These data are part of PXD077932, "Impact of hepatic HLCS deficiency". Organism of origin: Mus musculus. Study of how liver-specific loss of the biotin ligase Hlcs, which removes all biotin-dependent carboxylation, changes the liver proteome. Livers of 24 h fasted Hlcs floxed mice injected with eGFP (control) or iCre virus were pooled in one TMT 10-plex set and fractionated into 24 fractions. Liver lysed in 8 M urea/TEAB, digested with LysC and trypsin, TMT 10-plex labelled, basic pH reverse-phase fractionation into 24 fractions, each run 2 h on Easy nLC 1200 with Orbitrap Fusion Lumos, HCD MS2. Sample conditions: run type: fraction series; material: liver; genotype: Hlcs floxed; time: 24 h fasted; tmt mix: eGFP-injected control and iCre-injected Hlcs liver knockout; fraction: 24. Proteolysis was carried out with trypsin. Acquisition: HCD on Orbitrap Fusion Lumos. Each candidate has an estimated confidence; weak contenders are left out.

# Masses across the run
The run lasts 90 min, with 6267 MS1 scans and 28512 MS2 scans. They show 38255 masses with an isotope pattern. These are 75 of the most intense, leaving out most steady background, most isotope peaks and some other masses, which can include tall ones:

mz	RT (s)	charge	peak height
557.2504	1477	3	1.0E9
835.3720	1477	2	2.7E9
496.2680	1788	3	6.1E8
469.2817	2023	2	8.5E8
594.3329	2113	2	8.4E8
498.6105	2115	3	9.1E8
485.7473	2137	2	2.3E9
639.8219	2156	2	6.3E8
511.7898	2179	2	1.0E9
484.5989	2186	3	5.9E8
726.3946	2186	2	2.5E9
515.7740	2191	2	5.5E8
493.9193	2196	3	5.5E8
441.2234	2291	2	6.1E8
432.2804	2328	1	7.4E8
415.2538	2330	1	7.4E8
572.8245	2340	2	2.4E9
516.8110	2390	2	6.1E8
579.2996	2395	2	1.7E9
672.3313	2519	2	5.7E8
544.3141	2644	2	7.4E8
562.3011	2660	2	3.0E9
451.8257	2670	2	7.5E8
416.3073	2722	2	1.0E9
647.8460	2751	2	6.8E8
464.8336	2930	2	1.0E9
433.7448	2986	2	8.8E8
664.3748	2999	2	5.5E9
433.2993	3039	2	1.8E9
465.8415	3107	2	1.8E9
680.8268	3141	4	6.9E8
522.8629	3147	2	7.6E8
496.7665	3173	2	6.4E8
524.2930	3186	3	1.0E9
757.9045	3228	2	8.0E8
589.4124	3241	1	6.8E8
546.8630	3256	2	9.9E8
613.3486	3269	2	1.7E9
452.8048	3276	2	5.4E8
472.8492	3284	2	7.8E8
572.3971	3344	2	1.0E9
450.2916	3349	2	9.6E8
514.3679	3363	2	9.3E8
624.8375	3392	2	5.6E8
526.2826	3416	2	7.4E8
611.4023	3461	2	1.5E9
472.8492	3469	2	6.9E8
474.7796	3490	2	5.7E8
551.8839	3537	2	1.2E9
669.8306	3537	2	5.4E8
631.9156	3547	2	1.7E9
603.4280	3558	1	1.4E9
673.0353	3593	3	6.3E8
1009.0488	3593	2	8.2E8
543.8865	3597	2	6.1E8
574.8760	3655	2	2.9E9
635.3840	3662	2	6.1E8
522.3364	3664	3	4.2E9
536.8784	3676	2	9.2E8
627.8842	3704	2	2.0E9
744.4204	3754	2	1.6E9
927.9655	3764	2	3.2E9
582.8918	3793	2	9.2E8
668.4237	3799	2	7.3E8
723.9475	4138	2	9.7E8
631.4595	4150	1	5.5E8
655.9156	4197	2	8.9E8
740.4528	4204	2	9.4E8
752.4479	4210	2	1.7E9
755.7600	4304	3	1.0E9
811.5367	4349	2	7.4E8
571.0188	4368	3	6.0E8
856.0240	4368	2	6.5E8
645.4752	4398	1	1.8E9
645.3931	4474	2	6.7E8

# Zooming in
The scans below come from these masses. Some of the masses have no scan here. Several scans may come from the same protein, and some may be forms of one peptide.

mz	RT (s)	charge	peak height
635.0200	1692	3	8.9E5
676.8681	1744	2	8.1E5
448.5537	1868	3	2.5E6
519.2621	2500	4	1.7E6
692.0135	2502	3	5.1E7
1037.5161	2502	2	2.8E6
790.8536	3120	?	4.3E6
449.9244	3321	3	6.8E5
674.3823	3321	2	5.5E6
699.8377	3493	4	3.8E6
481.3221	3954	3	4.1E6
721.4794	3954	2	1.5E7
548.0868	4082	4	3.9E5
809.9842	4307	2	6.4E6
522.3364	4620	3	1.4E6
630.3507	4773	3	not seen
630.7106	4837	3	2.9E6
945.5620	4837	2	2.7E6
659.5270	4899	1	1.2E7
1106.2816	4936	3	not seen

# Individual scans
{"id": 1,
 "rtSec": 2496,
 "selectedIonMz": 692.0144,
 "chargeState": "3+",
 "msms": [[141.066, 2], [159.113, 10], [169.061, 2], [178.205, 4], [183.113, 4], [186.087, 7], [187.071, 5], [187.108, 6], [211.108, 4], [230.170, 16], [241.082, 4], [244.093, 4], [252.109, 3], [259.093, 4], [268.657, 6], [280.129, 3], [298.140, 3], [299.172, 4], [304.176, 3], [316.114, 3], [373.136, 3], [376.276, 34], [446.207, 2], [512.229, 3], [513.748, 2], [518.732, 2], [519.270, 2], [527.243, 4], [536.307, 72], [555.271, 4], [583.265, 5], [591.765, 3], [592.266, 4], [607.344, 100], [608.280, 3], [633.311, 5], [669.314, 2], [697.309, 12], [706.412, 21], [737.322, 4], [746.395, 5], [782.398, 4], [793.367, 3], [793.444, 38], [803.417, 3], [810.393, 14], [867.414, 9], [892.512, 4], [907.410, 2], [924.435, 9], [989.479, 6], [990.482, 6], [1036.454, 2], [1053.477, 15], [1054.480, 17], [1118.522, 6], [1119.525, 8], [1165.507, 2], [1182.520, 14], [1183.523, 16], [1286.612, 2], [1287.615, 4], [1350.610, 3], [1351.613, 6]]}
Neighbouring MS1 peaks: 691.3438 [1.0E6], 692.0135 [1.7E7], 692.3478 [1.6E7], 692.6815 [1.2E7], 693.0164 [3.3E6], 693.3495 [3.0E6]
Proposed peptide: ANLM[Oxidation]HNLGGEEVSVAC[Carbamidomethyl]K[TMT6plex]
Reliability: 99%
Fragment annotation:
| m/z | ion |
|---|---|
| 159.11 | internal VS-CO |
| 169.06 | b2-NH3 |
| 186.09 | b2 |
| 187.07 | internal GE |
| 187.11 | internal VS |
| 230.17 | whole tag |
| 241.08 | internal EE-H2O |
| 244.09 | internal GGE |
| 252.11 | internal HN |
| 259.09 | internal EE |
| 268.66 | y2++ |
| 299.17 | b3 |
| 304.18 | y3++ |
| 316.11 | internal GEE |
| 373.14 | internal GGEE |
| 376.28 | y1 |
| 446.21 | b4 |
| 512.23 | internal NLM[Oxidation]H |
| 518.73 | b10-NH3++ |
| 519.27 | b5-CH4SO |
| 527.24 | b10++ |
| 536.31 | y2 |
| 555.27 | a5 |
| 583.27 | b5 |
| 591.77 | b11++ |
| 592.27 | b11++ iso1 |
| 607.34 | y3 |
| 633.31 | b6-CH4SO |
| 669.31 | a6 |
| 697.31 | b6 |
| 706.41 | y4 |
| 746.40 | y12++ |
| 782.40 | a7 |
| 793.37 | b7-NH3 |
| 793.44 | y5 |
| 803.42 | b8-CH4SO |
| 810.39 | b7 |
| 867.41 | b8 |
| 892.51 | y6 |
| 907.41 | b9-NH3 |
| 924.44 | b9 |
| 989.48 | b10-CH4SO |
| 990.48 | b10-CH4SO iso1 |
| 1036.45 | b10-NH3 |
| 1053.48 | b10 |
| 1054.48 | b10 iso1 |
| 1118.52 | b11-CH4SO |
| 1119.53 | b11-CH4SO iso1 |
| 1182.52 | b11 |
| 1183.52 | b11 iso1 |
| 1350.61 | b13-H2O |

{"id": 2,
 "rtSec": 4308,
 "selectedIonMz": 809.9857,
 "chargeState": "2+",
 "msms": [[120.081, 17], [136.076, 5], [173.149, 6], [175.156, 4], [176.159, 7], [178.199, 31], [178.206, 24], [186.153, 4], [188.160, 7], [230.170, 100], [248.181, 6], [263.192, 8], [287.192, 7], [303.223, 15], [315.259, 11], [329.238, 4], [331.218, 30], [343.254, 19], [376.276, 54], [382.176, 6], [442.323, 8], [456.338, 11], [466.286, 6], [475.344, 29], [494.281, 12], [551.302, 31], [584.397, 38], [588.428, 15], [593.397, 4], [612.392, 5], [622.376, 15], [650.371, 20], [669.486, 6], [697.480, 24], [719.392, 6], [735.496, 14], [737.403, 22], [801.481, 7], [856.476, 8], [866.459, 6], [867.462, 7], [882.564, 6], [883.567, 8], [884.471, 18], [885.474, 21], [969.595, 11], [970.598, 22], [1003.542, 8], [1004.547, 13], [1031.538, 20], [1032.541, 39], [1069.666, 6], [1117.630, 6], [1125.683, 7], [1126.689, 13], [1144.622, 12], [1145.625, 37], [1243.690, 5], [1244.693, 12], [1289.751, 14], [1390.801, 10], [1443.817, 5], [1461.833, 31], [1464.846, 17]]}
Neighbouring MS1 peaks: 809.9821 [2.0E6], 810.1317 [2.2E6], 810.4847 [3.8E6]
Proposed peptide: [TMT6plex]-TYGVSFFLVK[TMT6plex]
Reliability: 99%
Fragment annotation:
| m/z | ion |
|---|---|
| 120.08 | immonium F |
| 136.08 | immonium Y |
| 230.17 | whole tag |
| 303.22 | a1 |
| 331.22 | b1 |
| 376.28 | y1 |
| 382.18 | internal SFF |
| 466.29 | a2 |
| 475.34 | y2 |
| 494.28 | b2 |
| 551.30 | b3 |
| 588.43 | y3 |
| 622.38 | a4 |
| 650.37 | b4 |
| 719.39 | b5-H2O |
| 735.50 | y4 |
| 737.40 | b5 |
| 856.48 | a6 |
| 866.46 | b6-H2O |
| 867.46 | b6-H2O iso1 |
| 882.56 | y5 |
| 884.47 | b6 |
| 969.60 | y6 |
| 1003.54 | a7 |
| 1031.54 | b7 |
| 1125.68 | y8 |
| 1144.62 | b8 |
| 1243.69 | b9 |

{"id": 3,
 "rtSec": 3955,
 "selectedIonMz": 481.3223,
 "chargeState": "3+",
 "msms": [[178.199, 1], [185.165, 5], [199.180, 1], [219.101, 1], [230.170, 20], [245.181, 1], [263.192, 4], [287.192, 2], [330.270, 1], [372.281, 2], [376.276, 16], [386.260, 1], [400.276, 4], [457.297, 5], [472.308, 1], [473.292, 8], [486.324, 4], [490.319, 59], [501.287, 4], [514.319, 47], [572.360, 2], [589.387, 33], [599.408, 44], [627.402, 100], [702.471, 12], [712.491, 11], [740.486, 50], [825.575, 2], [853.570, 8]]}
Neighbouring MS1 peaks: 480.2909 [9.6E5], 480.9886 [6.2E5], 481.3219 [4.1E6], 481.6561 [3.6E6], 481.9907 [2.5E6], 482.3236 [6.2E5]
Proposed peptide: [TMT6plex]-GLGGLILVNK[TMT6plex]
Reliability: 99%
Fragment annotation:
| m/z | ion |
|---|---|
| 230.17 | whole tag |
| 287.19 | b1 |
| 372.28 | a2 |
| 376.28 | y1 |
| 400.28 | b2 |
| 457.30 | b3 |
| 472.31 | y2-H2O |
| 473.29 | y2-NH3 |
| 486.32 | a4 |
| 490.32 | y2 |
| 514.32 | b4 |
| 572.36 | y3-NH3 |
| 589.39 | y3 |
| 599.41 | a5 |
| 627.40 | b5 |
| 702.47 | y4 |
| 712.49 | a6 |
| 740.49 | b6 |
| 825.58 | a7 |
| 853.57 | b7 |

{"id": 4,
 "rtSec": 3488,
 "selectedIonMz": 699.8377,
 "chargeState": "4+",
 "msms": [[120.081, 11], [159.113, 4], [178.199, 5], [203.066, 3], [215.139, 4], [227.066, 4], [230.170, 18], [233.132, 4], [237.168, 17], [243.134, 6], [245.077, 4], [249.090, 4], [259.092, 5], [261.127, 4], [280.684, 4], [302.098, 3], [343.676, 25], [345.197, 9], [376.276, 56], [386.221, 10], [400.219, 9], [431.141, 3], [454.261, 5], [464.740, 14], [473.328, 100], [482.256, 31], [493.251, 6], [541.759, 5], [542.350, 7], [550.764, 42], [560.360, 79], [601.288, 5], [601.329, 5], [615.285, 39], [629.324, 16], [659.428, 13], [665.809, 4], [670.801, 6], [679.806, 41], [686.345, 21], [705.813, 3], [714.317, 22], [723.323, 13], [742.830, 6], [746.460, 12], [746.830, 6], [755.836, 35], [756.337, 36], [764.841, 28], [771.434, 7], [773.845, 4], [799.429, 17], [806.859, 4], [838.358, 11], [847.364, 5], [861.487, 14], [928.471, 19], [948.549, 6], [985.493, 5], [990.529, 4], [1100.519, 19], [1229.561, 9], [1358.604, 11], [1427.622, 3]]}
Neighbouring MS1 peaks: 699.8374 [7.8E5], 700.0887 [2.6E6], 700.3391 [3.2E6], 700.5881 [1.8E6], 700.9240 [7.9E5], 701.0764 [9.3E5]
Proposed peptide: [TMT6plex]-DHFGLEGDEESTM[Oxidation]LEDSVSPK[TMT6plex]
Reliability: 99%
Fragment annotation:
| m/z | ion |
|---|---|
| 120.08 | immonium F |
| 203.07 | internal DS |
| 215.14 | internal LE-CO |
| 227.07 | internal DE-H2O |
| 230.17 | whole tag |
| 233.13 | internal M[Oxidation]L-CO |
| 237.17 | y2++ |
| 243.13 | internal LE |
| 245.08 | internal DE |
| 249.09 | internal TM[Oxidation] |
| 259.09 | internal EE |
| 261.13 | internal M[Oxidation]L |
| 280.68 | y3++ |
| 302.10 | internal EGD |
| 343.68 | b4++ |
| 345.20 | b1 |
| 376.28 | y1 |
| 400.22 | b5++ |
| 431.14 | internal EGDE |
| 454.26 | a2 |
| 464.74 | b6++ |
| 473.33 | y2 |
| 482.26 | b2 |
| 493.25 | b7++ |
| 541.76 | b8-H2O++ |
| 542.35 | y3-H2O |
| 550.76 | b8++ |
| 560.36 | y3 |
| 601.33 | a3 |
| 615.29 | b9++ |
| 629.32 | b3 |
| 659.43 | y4 |
| 670.80 | b10-H2O++ |
| 679.81 | b10++ |
| 686.35 | b4 |
| 714.32 | b11-H2O++ |
| 723.32 | b11++ |
| 746.46 | y5 |
| 764.84 | b12-H2O++ |
| 771.43 | a5 |
| 773.85 | b12++ |
| 799.43 | b5 |
| 838.36 | b13-H2O++ |
| 847.36 | b13++ |
| 861.49 | y6 |
| 928.47 | b6 |
| 985.49 | b7 |
| 990.53 | y7 |
| 1100.52 | b8 |
| 1229.56 | b9 |
| 1358.60 | b10 |
| 1427.62 | b11-H2O |

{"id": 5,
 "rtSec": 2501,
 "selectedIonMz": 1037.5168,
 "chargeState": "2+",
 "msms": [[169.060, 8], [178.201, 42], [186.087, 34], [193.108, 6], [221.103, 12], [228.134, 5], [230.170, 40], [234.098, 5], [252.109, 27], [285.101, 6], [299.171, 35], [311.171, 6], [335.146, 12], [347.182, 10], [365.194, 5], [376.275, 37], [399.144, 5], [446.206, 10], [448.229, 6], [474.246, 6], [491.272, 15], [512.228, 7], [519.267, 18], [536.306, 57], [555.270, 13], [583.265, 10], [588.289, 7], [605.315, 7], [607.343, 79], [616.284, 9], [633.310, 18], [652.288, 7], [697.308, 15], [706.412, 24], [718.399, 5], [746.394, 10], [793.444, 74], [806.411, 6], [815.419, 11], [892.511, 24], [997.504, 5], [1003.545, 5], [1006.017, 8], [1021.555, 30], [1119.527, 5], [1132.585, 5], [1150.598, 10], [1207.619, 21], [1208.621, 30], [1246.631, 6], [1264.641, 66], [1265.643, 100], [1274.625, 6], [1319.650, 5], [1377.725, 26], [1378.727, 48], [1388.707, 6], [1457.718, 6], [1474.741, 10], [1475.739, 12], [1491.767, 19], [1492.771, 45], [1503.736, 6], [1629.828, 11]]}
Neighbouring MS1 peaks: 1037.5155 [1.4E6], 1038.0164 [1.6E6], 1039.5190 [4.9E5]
Same neutral mass as scan 1, at another charge and at about the same time. Shared peaks include that scan's b6, y1, y2, y3, y4, y5, y6 and y12++.
Proposed peptide: ANLM[Oxidation]HNLGGEEVSVAC[Carbamidomethyl]K[TMT6plex]
Reliability: 99%
Fragment annotation:
| m/z | ion |
|---|---|
| 169.06 | b2-NH3 |
| 186.09 | b2 |
| 228.13 | internal NL |
| 230.17 | whole tag |
| 252.11 | internal HN |
| 285.10 | internal M[Oxidation]H |
| 299.17 | b3 |
| 365.19 | internal HNL |
| 376.28 | y1 |
| 399.14 | internal M[Oxidation]HN |
| 446.21 | b4 |
| 512.23 | internal NLM[Oxidation]H |
| 519.27 | b5-CH4SO |
| 536.31 | y2 |
| 555.27 | a5 |
| 583.27 | b5 |
| 607.34 | y3 |
| 633.31 | b6-CH4SO |
| 697.31 | b6 |
| 706.41 | y4 |
| 746.39 | y12++ |
| 793.44 | y5 |
| 892.51 | y6 |
| 1003.55 | y7-H2O |
| 1021.56 | y7 |
| 1132.59 | y8-H2O |
| 1150.60 | y8 |
| 1207.62 | y9 |
| 1208.62 | y9 iso1 |
| 1246.63 | y10-H2O |
| 1264.64 | y10 |
| 1265.64 | y10 iso1 |
| 1377.73 | y11 |
| 1474.74 | y12-NH3 |
| 1475.74 | y12-NH3 iso1 |
| 1491.77 | y12 |

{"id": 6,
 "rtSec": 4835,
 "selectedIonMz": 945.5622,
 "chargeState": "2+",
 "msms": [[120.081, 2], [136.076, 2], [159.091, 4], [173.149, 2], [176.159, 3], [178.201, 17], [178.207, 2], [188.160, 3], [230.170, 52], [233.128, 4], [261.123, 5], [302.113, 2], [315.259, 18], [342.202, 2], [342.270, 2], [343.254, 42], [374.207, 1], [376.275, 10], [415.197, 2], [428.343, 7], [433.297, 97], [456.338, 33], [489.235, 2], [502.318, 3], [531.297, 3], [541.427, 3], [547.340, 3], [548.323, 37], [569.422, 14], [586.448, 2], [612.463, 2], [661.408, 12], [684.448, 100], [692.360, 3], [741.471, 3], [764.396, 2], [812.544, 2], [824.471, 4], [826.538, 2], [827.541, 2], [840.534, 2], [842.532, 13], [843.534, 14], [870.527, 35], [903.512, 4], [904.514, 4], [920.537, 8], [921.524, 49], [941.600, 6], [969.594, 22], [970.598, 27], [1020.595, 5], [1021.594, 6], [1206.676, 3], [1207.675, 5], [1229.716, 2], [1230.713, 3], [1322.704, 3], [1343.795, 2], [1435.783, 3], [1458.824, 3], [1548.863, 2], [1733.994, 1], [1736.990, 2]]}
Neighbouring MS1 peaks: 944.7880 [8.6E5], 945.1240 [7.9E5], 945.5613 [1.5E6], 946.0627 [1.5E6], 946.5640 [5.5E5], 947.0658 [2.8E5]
Proposed peptide: [TMT6plex]-LILDWVPYIN[Deamidated]GK[TMT6plex]
Reliability: 99%
Fragment annotation:
| m/z | ion |
|---|---|
| 136.08 | immonium Y |
| 159.09 | immonium W |
| 230.17 | whole tag |
| 233.13 | internal PY-CO |
| 261.12 | internal PY |
| 302.11 | internal DW |
| 315.26 | a1 |
| 342.20 | internal ILD |
| 343.25 | b1 |
| 374.21 | internal PYI |
| 376.28 | y1 |
| 415.20 | internal LDW |
| 428.34 | a2 |
| 433.30 | y2 |
| 456.34 | b2 |
| 489.24 | internal PYIN[Deamidated] |
| 531.30 | y3-NH3 |
| 541.43 | a3 |
| 548.32 | y3 |
| 569.42 | b3 |
| 661.41 | y4 |
| 684.45 | b4 |
| 824.47 | y5 |
| 842.53 | a5 |
| 870.53 | b5 |
| 921.52 | y6 |
| 941.60 | a6 |
| 969.59 | b6 |
| 1020.60 | y7 |
| 1021.59 | y7 iso1 |
| 1206.68 | y8 |
| 1229.72 | b8 |

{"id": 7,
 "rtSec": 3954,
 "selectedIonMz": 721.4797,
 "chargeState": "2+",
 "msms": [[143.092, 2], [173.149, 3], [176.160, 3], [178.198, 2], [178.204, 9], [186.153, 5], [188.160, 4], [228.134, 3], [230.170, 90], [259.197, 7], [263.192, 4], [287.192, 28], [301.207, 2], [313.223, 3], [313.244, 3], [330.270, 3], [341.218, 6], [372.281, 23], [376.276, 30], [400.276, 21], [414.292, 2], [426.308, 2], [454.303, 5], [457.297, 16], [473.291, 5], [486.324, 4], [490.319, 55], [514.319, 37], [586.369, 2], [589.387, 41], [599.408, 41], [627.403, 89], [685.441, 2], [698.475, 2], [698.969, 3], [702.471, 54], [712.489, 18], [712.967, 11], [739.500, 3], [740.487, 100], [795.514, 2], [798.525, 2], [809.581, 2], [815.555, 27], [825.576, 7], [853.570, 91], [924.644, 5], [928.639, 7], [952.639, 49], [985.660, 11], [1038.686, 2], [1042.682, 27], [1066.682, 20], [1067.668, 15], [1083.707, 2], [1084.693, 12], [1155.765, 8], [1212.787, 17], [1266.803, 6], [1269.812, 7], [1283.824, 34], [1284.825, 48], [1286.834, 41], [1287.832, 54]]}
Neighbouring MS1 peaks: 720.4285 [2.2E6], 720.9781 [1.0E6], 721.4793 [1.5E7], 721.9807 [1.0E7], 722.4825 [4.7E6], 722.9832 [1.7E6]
Same neutral mass as scan 3, in a different charge state and at about the same time. Shared peaks include that scan's b4, b5, b6, b7, y1, y2, y3 and y4.
Proposed peptide: [TMT6plex]-GLGGLILVNK[TMT6plex]
Reliability: 99%
Fragment annotation:
| m/z | ion |
|---|---|
| 228.13 | internal LGG |
| 230.17 | whole tag |
| 259.20 | a1 |
| 287.19 | b1 |
| 341.22 | internal LGGL |
| 372.28 | a2 |
| 376.28 | y1 |
| 400.28 | b2 |
| 457.30 | b3 |
| 473.29 | y2-NH3 |
| 486.32 | a4 |
| 490.32 | y2 |
| 514.32 | b4 |
| 589.39 | y3 |
| 599.41 | a5 |
| 627.40 | b5 |
| 685.44 | y4-NH3 |
| 702.47 | y4 |
| 712.49 | a6 |
| 712.97 | precursor-NH3++ |
| 740.49 | b6 |
| 798.53 | y5-NH3 |
| 815.56 | y5 |
| 825.58 | a7 |
| 853.57 | b7 |
| 924.64 | a8 |
| 928.64 | y6 |
| 952.64 | b8 |
| 985.66 | y7 |
| 1038.69 | a9 |
| 1042.68 | y8 |
| 1066.68 | b9 |
| 1155.77 | y9 |

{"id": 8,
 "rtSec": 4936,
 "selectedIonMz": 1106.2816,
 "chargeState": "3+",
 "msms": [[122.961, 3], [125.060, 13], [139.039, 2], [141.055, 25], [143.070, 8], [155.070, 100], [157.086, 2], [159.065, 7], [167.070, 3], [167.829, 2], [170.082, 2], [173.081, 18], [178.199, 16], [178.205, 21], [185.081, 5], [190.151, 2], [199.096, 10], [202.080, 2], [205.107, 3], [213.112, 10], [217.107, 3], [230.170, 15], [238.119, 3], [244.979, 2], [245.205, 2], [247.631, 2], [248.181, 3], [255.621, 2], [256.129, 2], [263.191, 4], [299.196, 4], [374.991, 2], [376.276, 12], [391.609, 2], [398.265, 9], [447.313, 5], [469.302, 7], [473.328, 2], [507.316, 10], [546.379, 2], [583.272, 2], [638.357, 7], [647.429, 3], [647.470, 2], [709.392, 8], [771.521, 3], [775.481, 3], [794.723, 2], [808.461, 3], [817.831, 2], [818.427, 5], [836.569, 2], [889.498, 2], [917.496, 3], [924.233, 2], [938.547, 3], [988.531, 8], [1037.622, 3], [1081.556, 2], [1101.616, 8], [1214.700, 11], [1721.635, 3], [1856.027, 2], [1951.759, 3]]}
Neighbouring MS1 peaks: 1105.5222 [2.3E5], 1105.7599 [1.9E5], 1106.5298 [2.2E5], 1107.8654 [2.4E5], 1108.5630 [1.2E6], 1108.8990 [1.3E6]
Proposed peptide: [TMT6plex]-AIMESGVALLPGTIFSFSEVVYQTVAK[TMT6plex] at M+1
Reliability: 90%
Fragment annotation:
| m/z | ion |
|---|---|
| 230.17 | whole tag |
| 376.28 | y1 |
| 447.31 | y2 |
| 546.38 | y3 |
| 647.43 | y4 |
| 775.48 | y5 |
| 818.43 | b6 |
| 889.50 | a7 |
| 917.50 | b7 |
| 938.55 | y6 |
| 988.53 | b8 |
| 1037.62 | y7 |
| 1101.62 | b9 |
| 1214.70 | b10 |

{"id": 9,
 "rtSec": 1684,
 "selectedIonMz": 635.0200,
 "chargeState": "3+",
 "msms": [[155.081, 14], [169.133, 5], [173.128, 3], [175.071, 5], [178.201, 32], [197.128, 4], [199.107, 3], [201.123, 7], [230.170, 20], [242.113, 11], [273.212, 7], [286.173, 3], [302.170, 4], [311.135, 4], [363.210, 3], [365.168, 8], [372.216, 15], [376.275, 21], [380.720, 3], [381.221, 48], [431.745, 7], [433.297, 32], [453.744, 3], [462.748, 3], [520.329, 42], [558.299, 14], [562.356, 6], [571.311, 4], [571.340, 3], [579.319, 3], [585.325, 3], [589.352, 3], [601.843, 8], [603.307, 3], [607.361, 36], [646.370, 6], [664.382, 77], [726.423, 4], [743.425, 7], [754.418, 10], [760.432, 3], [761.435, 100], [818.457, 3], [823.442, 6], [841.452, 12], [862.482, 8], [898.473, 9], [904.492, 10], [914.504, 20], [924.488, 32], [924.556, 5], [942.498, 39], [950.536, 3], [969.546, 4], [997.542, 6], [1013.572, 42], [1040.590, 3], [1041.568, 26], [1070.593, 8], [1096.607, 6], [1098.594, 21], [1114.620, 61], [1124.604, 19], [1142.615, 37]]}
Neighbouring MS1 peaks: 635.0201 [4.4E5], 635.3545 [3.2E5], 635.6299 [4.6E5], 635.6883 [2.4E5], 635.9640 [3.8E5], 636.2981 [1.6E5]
Proposed peptide: SSQVRPVSTVTPGSSGK[TMT6plex]
Reliability: 99%
Fragment annotation:
| m/z | ion |
|---|---|
| 155.08 | internal PG |
| 169.13 | internal PV-CO |
| 173.13 | internal TV-CO |
| 175.07 | b2 |
| 197.13 | internal PV |
| 199.11 | internal TP |
| 201.12 | internal TV |
| 230.17 | whole tag |
| 242.11 | internal PGS |
| 302.17 | internal TVT |
| 372.22 | y6-H2O++ |
| 376.28 | y1 |
| 381.22 | y6++ |
| 431.75 | y7++ |
| 433.30 | y2 |
| 462.75 | b9-H2O++ |
| 520.33 | y3 |
| 558.30 | b5 |
| 585.33 | internal PVSTVT |
| 589.35 | y4-H2O |
| 607.36 | y4 |
| 646.37 | y5-H2O |
| 664.38 | y5 |
| 726.42 | a7 |
| 743.43 | y6-H2O |
| 754.42 | b7 |
| 761.44 | y6 |
| 823.44 | b8-H2O |
| 841.45 | b8 |
| 862.48 | y7 |
| 914.50 | a9 |
| 924.49 | b9-H2O |
| 942.50 | b9 |
| 1013.57 | a10 |
| 1041.57 | b10 |
| 1114.62 | a11 |
| 1124.60 | b11-H2O |
| 1142.62 | b11 |

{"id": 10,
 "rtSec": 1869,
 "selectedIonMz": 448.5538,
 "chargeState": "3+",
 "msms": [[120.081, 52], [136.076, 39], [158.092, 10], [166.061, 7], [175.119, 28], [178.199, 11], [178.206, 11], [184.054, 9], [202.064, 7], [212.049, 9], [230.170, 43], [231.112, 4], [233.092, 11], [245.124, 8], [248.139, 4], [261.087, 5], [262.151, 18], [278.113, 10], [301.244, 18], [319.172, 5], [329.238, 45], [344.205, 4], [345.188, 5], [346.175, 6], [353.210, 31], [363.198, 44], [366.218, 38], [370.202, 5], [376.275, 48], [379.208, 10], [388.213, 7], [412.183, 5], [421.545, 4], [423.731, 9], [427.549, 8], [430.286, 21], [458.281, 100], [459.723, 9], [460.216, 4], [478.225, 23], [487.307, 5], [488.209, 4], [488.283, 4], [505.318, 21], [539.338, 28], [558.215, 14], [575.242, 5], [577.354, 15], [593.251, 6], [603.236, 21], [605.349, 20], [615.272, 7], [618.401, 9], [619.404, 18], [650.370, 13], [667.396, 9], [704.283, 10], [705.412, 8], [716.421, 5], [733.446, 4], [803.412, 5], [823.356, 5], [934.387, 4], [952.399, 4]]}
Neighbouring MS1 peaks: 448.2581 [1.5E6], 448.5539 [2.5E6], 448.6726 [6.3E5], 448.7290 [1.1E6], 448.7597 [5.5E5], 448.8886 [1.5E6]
Proposed peptide: no peptide assigned

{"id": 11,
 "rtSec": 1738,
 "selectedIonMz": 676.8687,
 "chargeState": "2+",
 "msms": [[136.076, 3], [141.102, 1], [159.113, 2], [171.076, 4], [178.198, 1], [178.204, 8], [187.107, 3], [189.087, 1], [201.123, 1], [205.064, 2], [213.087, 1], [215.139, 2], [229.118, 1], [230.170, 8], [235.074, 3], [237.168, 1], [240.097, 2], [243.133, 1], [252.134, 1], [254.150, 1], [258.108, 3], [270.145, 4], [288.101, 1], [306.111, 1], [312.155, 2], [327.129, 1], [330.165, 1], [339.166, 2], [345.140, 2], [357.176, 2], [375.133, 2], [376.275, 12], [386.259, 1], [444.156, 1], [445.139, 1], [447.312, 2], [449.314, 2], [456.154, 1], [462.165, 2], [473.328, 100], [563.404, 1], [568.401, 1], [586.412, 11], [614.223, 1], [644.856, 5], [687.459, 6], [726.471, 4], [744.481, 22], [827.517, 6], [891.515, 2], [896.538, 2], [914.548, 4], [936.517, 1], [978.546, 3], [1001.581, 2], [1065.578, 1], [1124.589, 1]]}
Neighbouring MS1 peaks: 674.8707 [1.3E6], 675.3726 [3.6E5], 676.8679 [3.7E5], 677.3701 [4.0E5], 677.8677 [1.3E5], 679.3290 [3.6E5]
Proposed peptide: no reliable match

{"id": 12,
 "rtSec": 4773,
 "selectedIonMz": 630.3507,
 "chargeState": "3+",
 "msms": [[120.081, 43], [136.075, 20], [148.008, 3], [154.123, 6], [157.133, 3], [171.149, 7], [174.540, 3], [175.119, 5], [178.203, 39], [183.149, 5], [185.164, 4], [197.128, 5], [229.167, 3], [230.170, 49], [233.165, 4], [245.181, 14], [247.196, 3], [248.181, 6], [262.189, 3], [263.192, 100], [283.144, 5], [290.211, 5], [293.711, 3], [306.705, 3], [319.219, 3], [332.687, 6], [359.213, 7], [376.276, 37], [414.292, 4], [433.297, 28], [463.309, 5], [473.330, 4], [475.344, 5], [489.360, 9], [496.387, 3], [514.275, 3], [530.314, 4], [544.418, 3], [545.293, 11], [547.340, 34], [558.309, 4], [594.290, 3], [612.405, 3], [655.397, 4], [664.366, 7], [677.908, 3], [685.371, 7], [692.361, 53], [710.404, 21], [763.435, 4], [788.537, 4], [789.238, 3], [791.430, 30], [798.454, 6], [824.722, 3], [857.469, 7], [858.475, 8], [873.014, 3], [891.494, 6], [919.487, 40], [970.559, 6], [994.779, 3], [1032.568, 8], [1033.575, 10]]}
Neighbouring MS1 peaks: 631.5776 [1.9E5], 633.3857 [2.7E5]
Proposed peptide: [TMT6plex]-EWFVQLFYNGK[TMT6plex]
Reliability: 99%
Fragment annotation:
| m/z | ion |
|---|---|
| 120.08 | immonium F |
| 136.08 | immonium Y |
| 230.17 | whole tag |
| 359.21 | b1 |
| 376.28 | y1 |
| 433.30 | y2 |
| 530.31 | y3-NH3 |
| 545.29 | b2 |
| 547.34 | y3 |
| 664.37 | a3 |
| 692.36 | b3 |
| 710.40 | y4 |
| 763.44 | a4 |
| 791.43 | b4 |
| 857.47 | y5 |
| 891.49 | a5 |
| 919.49 | b5 |
| 970.56 | y6 |
| 1032.57 | b6 |

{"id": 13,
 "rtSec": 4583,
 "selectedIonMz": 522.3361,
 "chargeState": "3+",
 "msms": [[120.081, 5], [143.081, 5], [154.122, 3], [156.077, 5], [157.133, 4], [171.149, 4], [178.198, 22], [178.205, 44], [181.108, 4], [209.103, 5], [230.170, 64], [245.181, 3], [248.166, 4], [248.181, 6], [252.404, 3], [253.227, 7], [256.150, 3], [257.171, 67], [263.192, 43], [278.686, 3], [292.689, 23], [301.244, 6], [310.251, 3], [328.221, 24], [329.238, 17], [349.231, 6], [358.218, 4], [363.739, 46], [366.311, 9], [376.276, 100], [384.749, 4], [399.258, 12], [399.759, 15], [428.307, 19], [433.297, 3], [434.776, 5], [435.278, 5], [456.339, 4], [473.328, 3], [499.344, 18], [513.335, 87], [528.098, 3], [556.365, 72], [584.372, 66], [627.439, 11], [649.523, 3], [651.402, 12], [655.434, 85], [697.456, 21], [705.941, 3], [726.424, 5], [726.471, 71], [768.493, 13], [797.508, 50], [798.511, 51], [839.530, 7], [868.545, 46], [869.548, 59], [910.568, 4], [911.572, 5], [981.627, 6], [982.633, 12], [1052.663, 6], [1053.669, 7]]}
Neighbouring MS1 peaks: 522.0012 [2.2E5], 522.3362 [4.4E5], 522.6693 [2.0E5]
Proposed peptide: [TMT6plex]-VVAGVAAALAHK[TMT6plex]
Reliability: 99%
Fragment annotation:
| m/z | ion |
|---|---|
| 143.08 | internal AA |
| 181.11 | internal AH-CO |
| 209.10 | internal AH |
| 230.17 | whole tag |
| 257.17 | y2++ |
| 292.69 | y3++ |
| 301.24 | a1 |
| 329.24 | b1 |
| 349.23 | y4++ |
| 376.28 | y1 |
| 384.75 | y5++ |
| 428.31 | b2 |
| 499.34 | b3 |
| 513.34 | y2 |
| 556.37 | b4 |
| 584.37 | y3 |
| 627.44 | a5 |
| 655.43 | b5 |
| 697.46 | y4 |
| 726.47 | b6 |
| 768.49 | y5 |
| 797.51 | b7 |
| 798.51 | b7 iso1 |
| 839.53 | y6 |
| 868.55 | b8 |
| 910.57 | y7 |
| 981.63 | b9 |
| 1052.66 | b10 |
| 1053.67 | b10 iso1 |

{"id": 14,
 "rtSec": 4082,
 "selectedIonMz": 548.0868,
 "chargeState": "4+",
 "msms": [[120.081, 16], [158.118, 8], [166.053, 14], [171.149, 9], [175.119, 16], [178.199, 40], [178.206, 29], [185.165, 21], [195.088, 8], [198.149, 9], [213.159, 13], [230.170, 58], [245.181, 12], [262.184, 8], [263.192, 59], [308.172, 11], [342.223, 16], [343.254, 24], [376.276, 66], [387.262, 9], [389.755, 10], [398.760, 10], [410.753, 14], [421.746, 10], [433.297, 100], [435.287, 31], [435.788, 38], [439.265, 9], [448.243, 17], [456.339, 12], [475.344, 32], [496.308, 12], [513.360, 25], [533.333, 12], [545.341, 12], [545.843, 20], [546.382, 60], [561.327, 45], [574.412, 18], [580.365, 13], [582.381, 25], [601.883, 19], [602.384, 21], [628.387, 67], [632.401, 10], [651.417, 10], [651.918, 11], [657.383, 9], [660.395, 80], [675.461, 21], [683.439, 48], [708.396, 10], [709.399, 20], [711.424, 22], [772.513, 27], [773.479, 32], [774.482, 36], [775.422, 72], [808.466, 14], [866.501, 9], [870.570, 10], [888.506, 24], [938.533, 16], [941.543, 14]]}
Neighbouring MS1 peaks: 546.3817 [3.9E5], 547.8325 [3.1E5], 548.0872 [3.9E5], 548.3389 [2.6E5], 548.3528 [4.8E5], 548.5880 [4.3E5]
Proposed peptide: [TMT6plex]-LLGN[Deamidated]M[Oxidation]IVIVLGHHLGK[TMT6plex]
Reliability: 99%
Fragment annotation:
| m/z | ion |
|---|---|
| 230.17 | whole tag |
| 308.17 | internal LGH |
| 342.22 | y4++ |
| 343.25 | b1 |
| 376.28 | y1 |
| 410.75 | y5++ |
| 433.30 | y2 |
| 439.27 | y6++ |
| 456.34 | b2 |
| 513.36 | b3 |
| 545.34 | y8++ |
| 546.38 | y3 |
| 601.88 | y9++ |
| 602.38 | y9++ iso1 |
| 628.39 | b4 |
| 651.42 | y10++ |
| 651.92 | y10++ iso1 |
| 683.44 | y4 |
| 711.42 | b5-CH4SO |
| 775.42 | b5 |
| 888.51 | b6 |

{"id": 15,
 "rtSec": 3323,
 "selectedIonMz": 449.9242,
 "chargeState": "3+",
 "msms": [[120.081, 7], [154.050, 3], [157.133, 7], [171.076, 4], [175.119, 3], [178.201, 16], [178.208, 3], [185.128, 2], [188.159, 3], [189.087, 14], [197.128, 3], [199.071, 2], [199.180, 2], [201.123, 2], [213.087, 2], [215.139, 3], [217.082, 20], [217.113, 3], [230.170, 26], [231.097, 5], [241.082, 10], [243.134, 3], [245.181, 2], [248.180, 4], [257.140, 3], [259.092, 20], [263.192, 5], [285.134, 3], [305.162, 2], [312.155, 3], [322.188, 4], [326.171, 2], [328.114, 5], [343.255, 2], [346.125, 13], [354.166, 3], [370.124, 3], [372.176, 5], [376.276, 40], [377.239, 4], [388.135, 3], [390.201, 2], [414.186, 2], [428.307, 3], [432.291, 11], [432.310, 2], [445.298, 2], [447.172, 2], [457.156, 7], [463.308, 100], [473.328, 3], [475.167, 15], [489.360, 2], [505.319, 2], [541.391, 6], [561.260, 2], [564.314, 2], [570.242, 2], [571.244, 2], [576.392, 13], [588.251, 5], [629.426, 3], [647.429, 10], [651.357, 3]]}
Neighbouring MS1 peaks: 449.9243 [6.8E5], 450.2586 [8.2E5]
Proposed peptide: SEEEILAISK[TMT6plex]
Reliability: 99%
Fragment annotation:
| m/z | ion |
|---|---|
| 157.13 | internal LA-CO |
| 185.13 | internal LA |
| 189.09 | a2 |
| 199.07 | b2-H2O |
| 201.12 | internal IS |
| 215.14 | internal EI-CO |
| 217.08 | b2 |
| 230.17 | whole tag |
| 231.10 | internal EE-CO |
| 241.08 | internal EE-H2O |
| 243.13 | internal EI |
| 259.09 | internal EE |
| 328.11 | b3-H2O |
| 346.13 | b3 |
| 354.17 | internal EEI-H2O |
| 370.12 | internal EEE-H2O |
| 372.18 | internal EEI |
| 376.28 | y1 |
| 388.14 | internal EEE |
| 445.30 | y2-H2O |
| 447.17 | a4 |
| 457.16 | b4-H2O |
| 463.31 | y2 |
| 475.17 | b4 |
| 570.24 | b5-H2O |
| 576.39 | y3 |
| 588.25 | b5 |
| 647.43 | y4 |

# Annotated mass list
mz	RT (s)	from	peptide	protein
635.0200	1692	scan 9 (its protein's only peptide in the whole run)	SSQVRPVSTVTPGSSGK[TMT6plex]	Tcof1 (rests on one peptide)
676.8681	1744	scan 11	unknown	-
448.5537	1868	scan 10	unknown	-
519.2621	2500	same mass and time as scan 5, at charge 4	ANLM[Oxidation]HNLGGEEVSVAC[Carbamidomethyl]K[TMT6plex]	Ahsg
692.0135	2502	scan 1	ANLM[Oxidation]HNLGGEEVSVAC[Carbamidomethyl]K[TMT6plex]	Ahsg
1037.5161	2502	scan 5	ANLM[Oxidation]HNLGGEEVSVAC[Carbamidomethyl]K[TMT6plex]	Ahsg
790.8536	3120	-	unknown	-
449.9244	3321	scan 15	SEEEILAISK[TMT6plex]	Ces2g
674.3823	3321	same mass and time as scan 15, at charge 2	SEEEILAISK[TMT6plex]	Ces2g
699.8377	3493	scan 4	[TMT6plex]-DHFGLEGDEESTM[Oxidation]LEDSVSPK[TMT6plex]	Tln1
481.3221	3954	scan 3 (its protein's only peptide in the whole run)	[TMT6plex]-GLGGLILVNK[TMT6plex]	Asrgl1 (rests on one peptide)
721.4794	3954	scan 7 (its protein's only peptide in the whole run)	[TMT6plex]-GLGGLILVNK[TMT6plex]	Asrgl1 (rests on one peptide)
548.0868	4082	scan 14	[TMT6plex]-LLGN[Deamidated]M[Oxidation]IVIVLGHHLGK[TMT6plex]	Hbb-bs
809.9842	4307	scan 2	[TMT6plex]-TYGVSFFLVK[TMT6plex]	Tln1 (or a close relative)
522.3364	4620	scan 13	[TMT6plex]-VVAGVAAALAHK[TMT6plex]	Hbb-bs
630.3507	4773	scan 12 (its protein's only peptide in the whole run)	[TMT6plex]-EWFVQLFYNGK[TMT6plex]	Acp6 (rests on one peptide)
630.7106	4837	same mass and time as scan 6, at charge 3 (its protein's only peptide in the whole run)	[TMT6plex]-LILDWVPYIN[Deamidated]GK[TMT6plex]	Uqcr11 (rests on one peptide)
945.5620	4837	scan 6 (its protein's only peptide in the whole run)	[TMT6plex]-LILDWVPYIN[Deamidated]GK[TMT6plex]	Uqcr11 (rests on one peptide)
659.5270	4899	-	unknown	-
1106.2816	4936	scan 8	[TMT6plex]-AIMESGVALLPGTIFSFSEVVYQTVAK[TMT6plex] at M+1	Ces2g

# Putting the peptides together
- Scans 2 and 4: 2 peptides of Talin-1 (Tln1, P26039). These scans cover residues 307-316 and 407-427 of its 2541 residues. 1 of the peptides could also come from a close relative.
- Scans 8 and 15: 2 peptides of Carboxylic ester hydrolase (Ces2g, E9PV38). These scans cover residues 251-277 and 297-306 of its 560 residues.
- Scans 13 and 14: 2 peptides of Beta-globin (Hbb-bs, A8DUK4). These scans cover residues 106-121 and 134-145 of its 147 residues.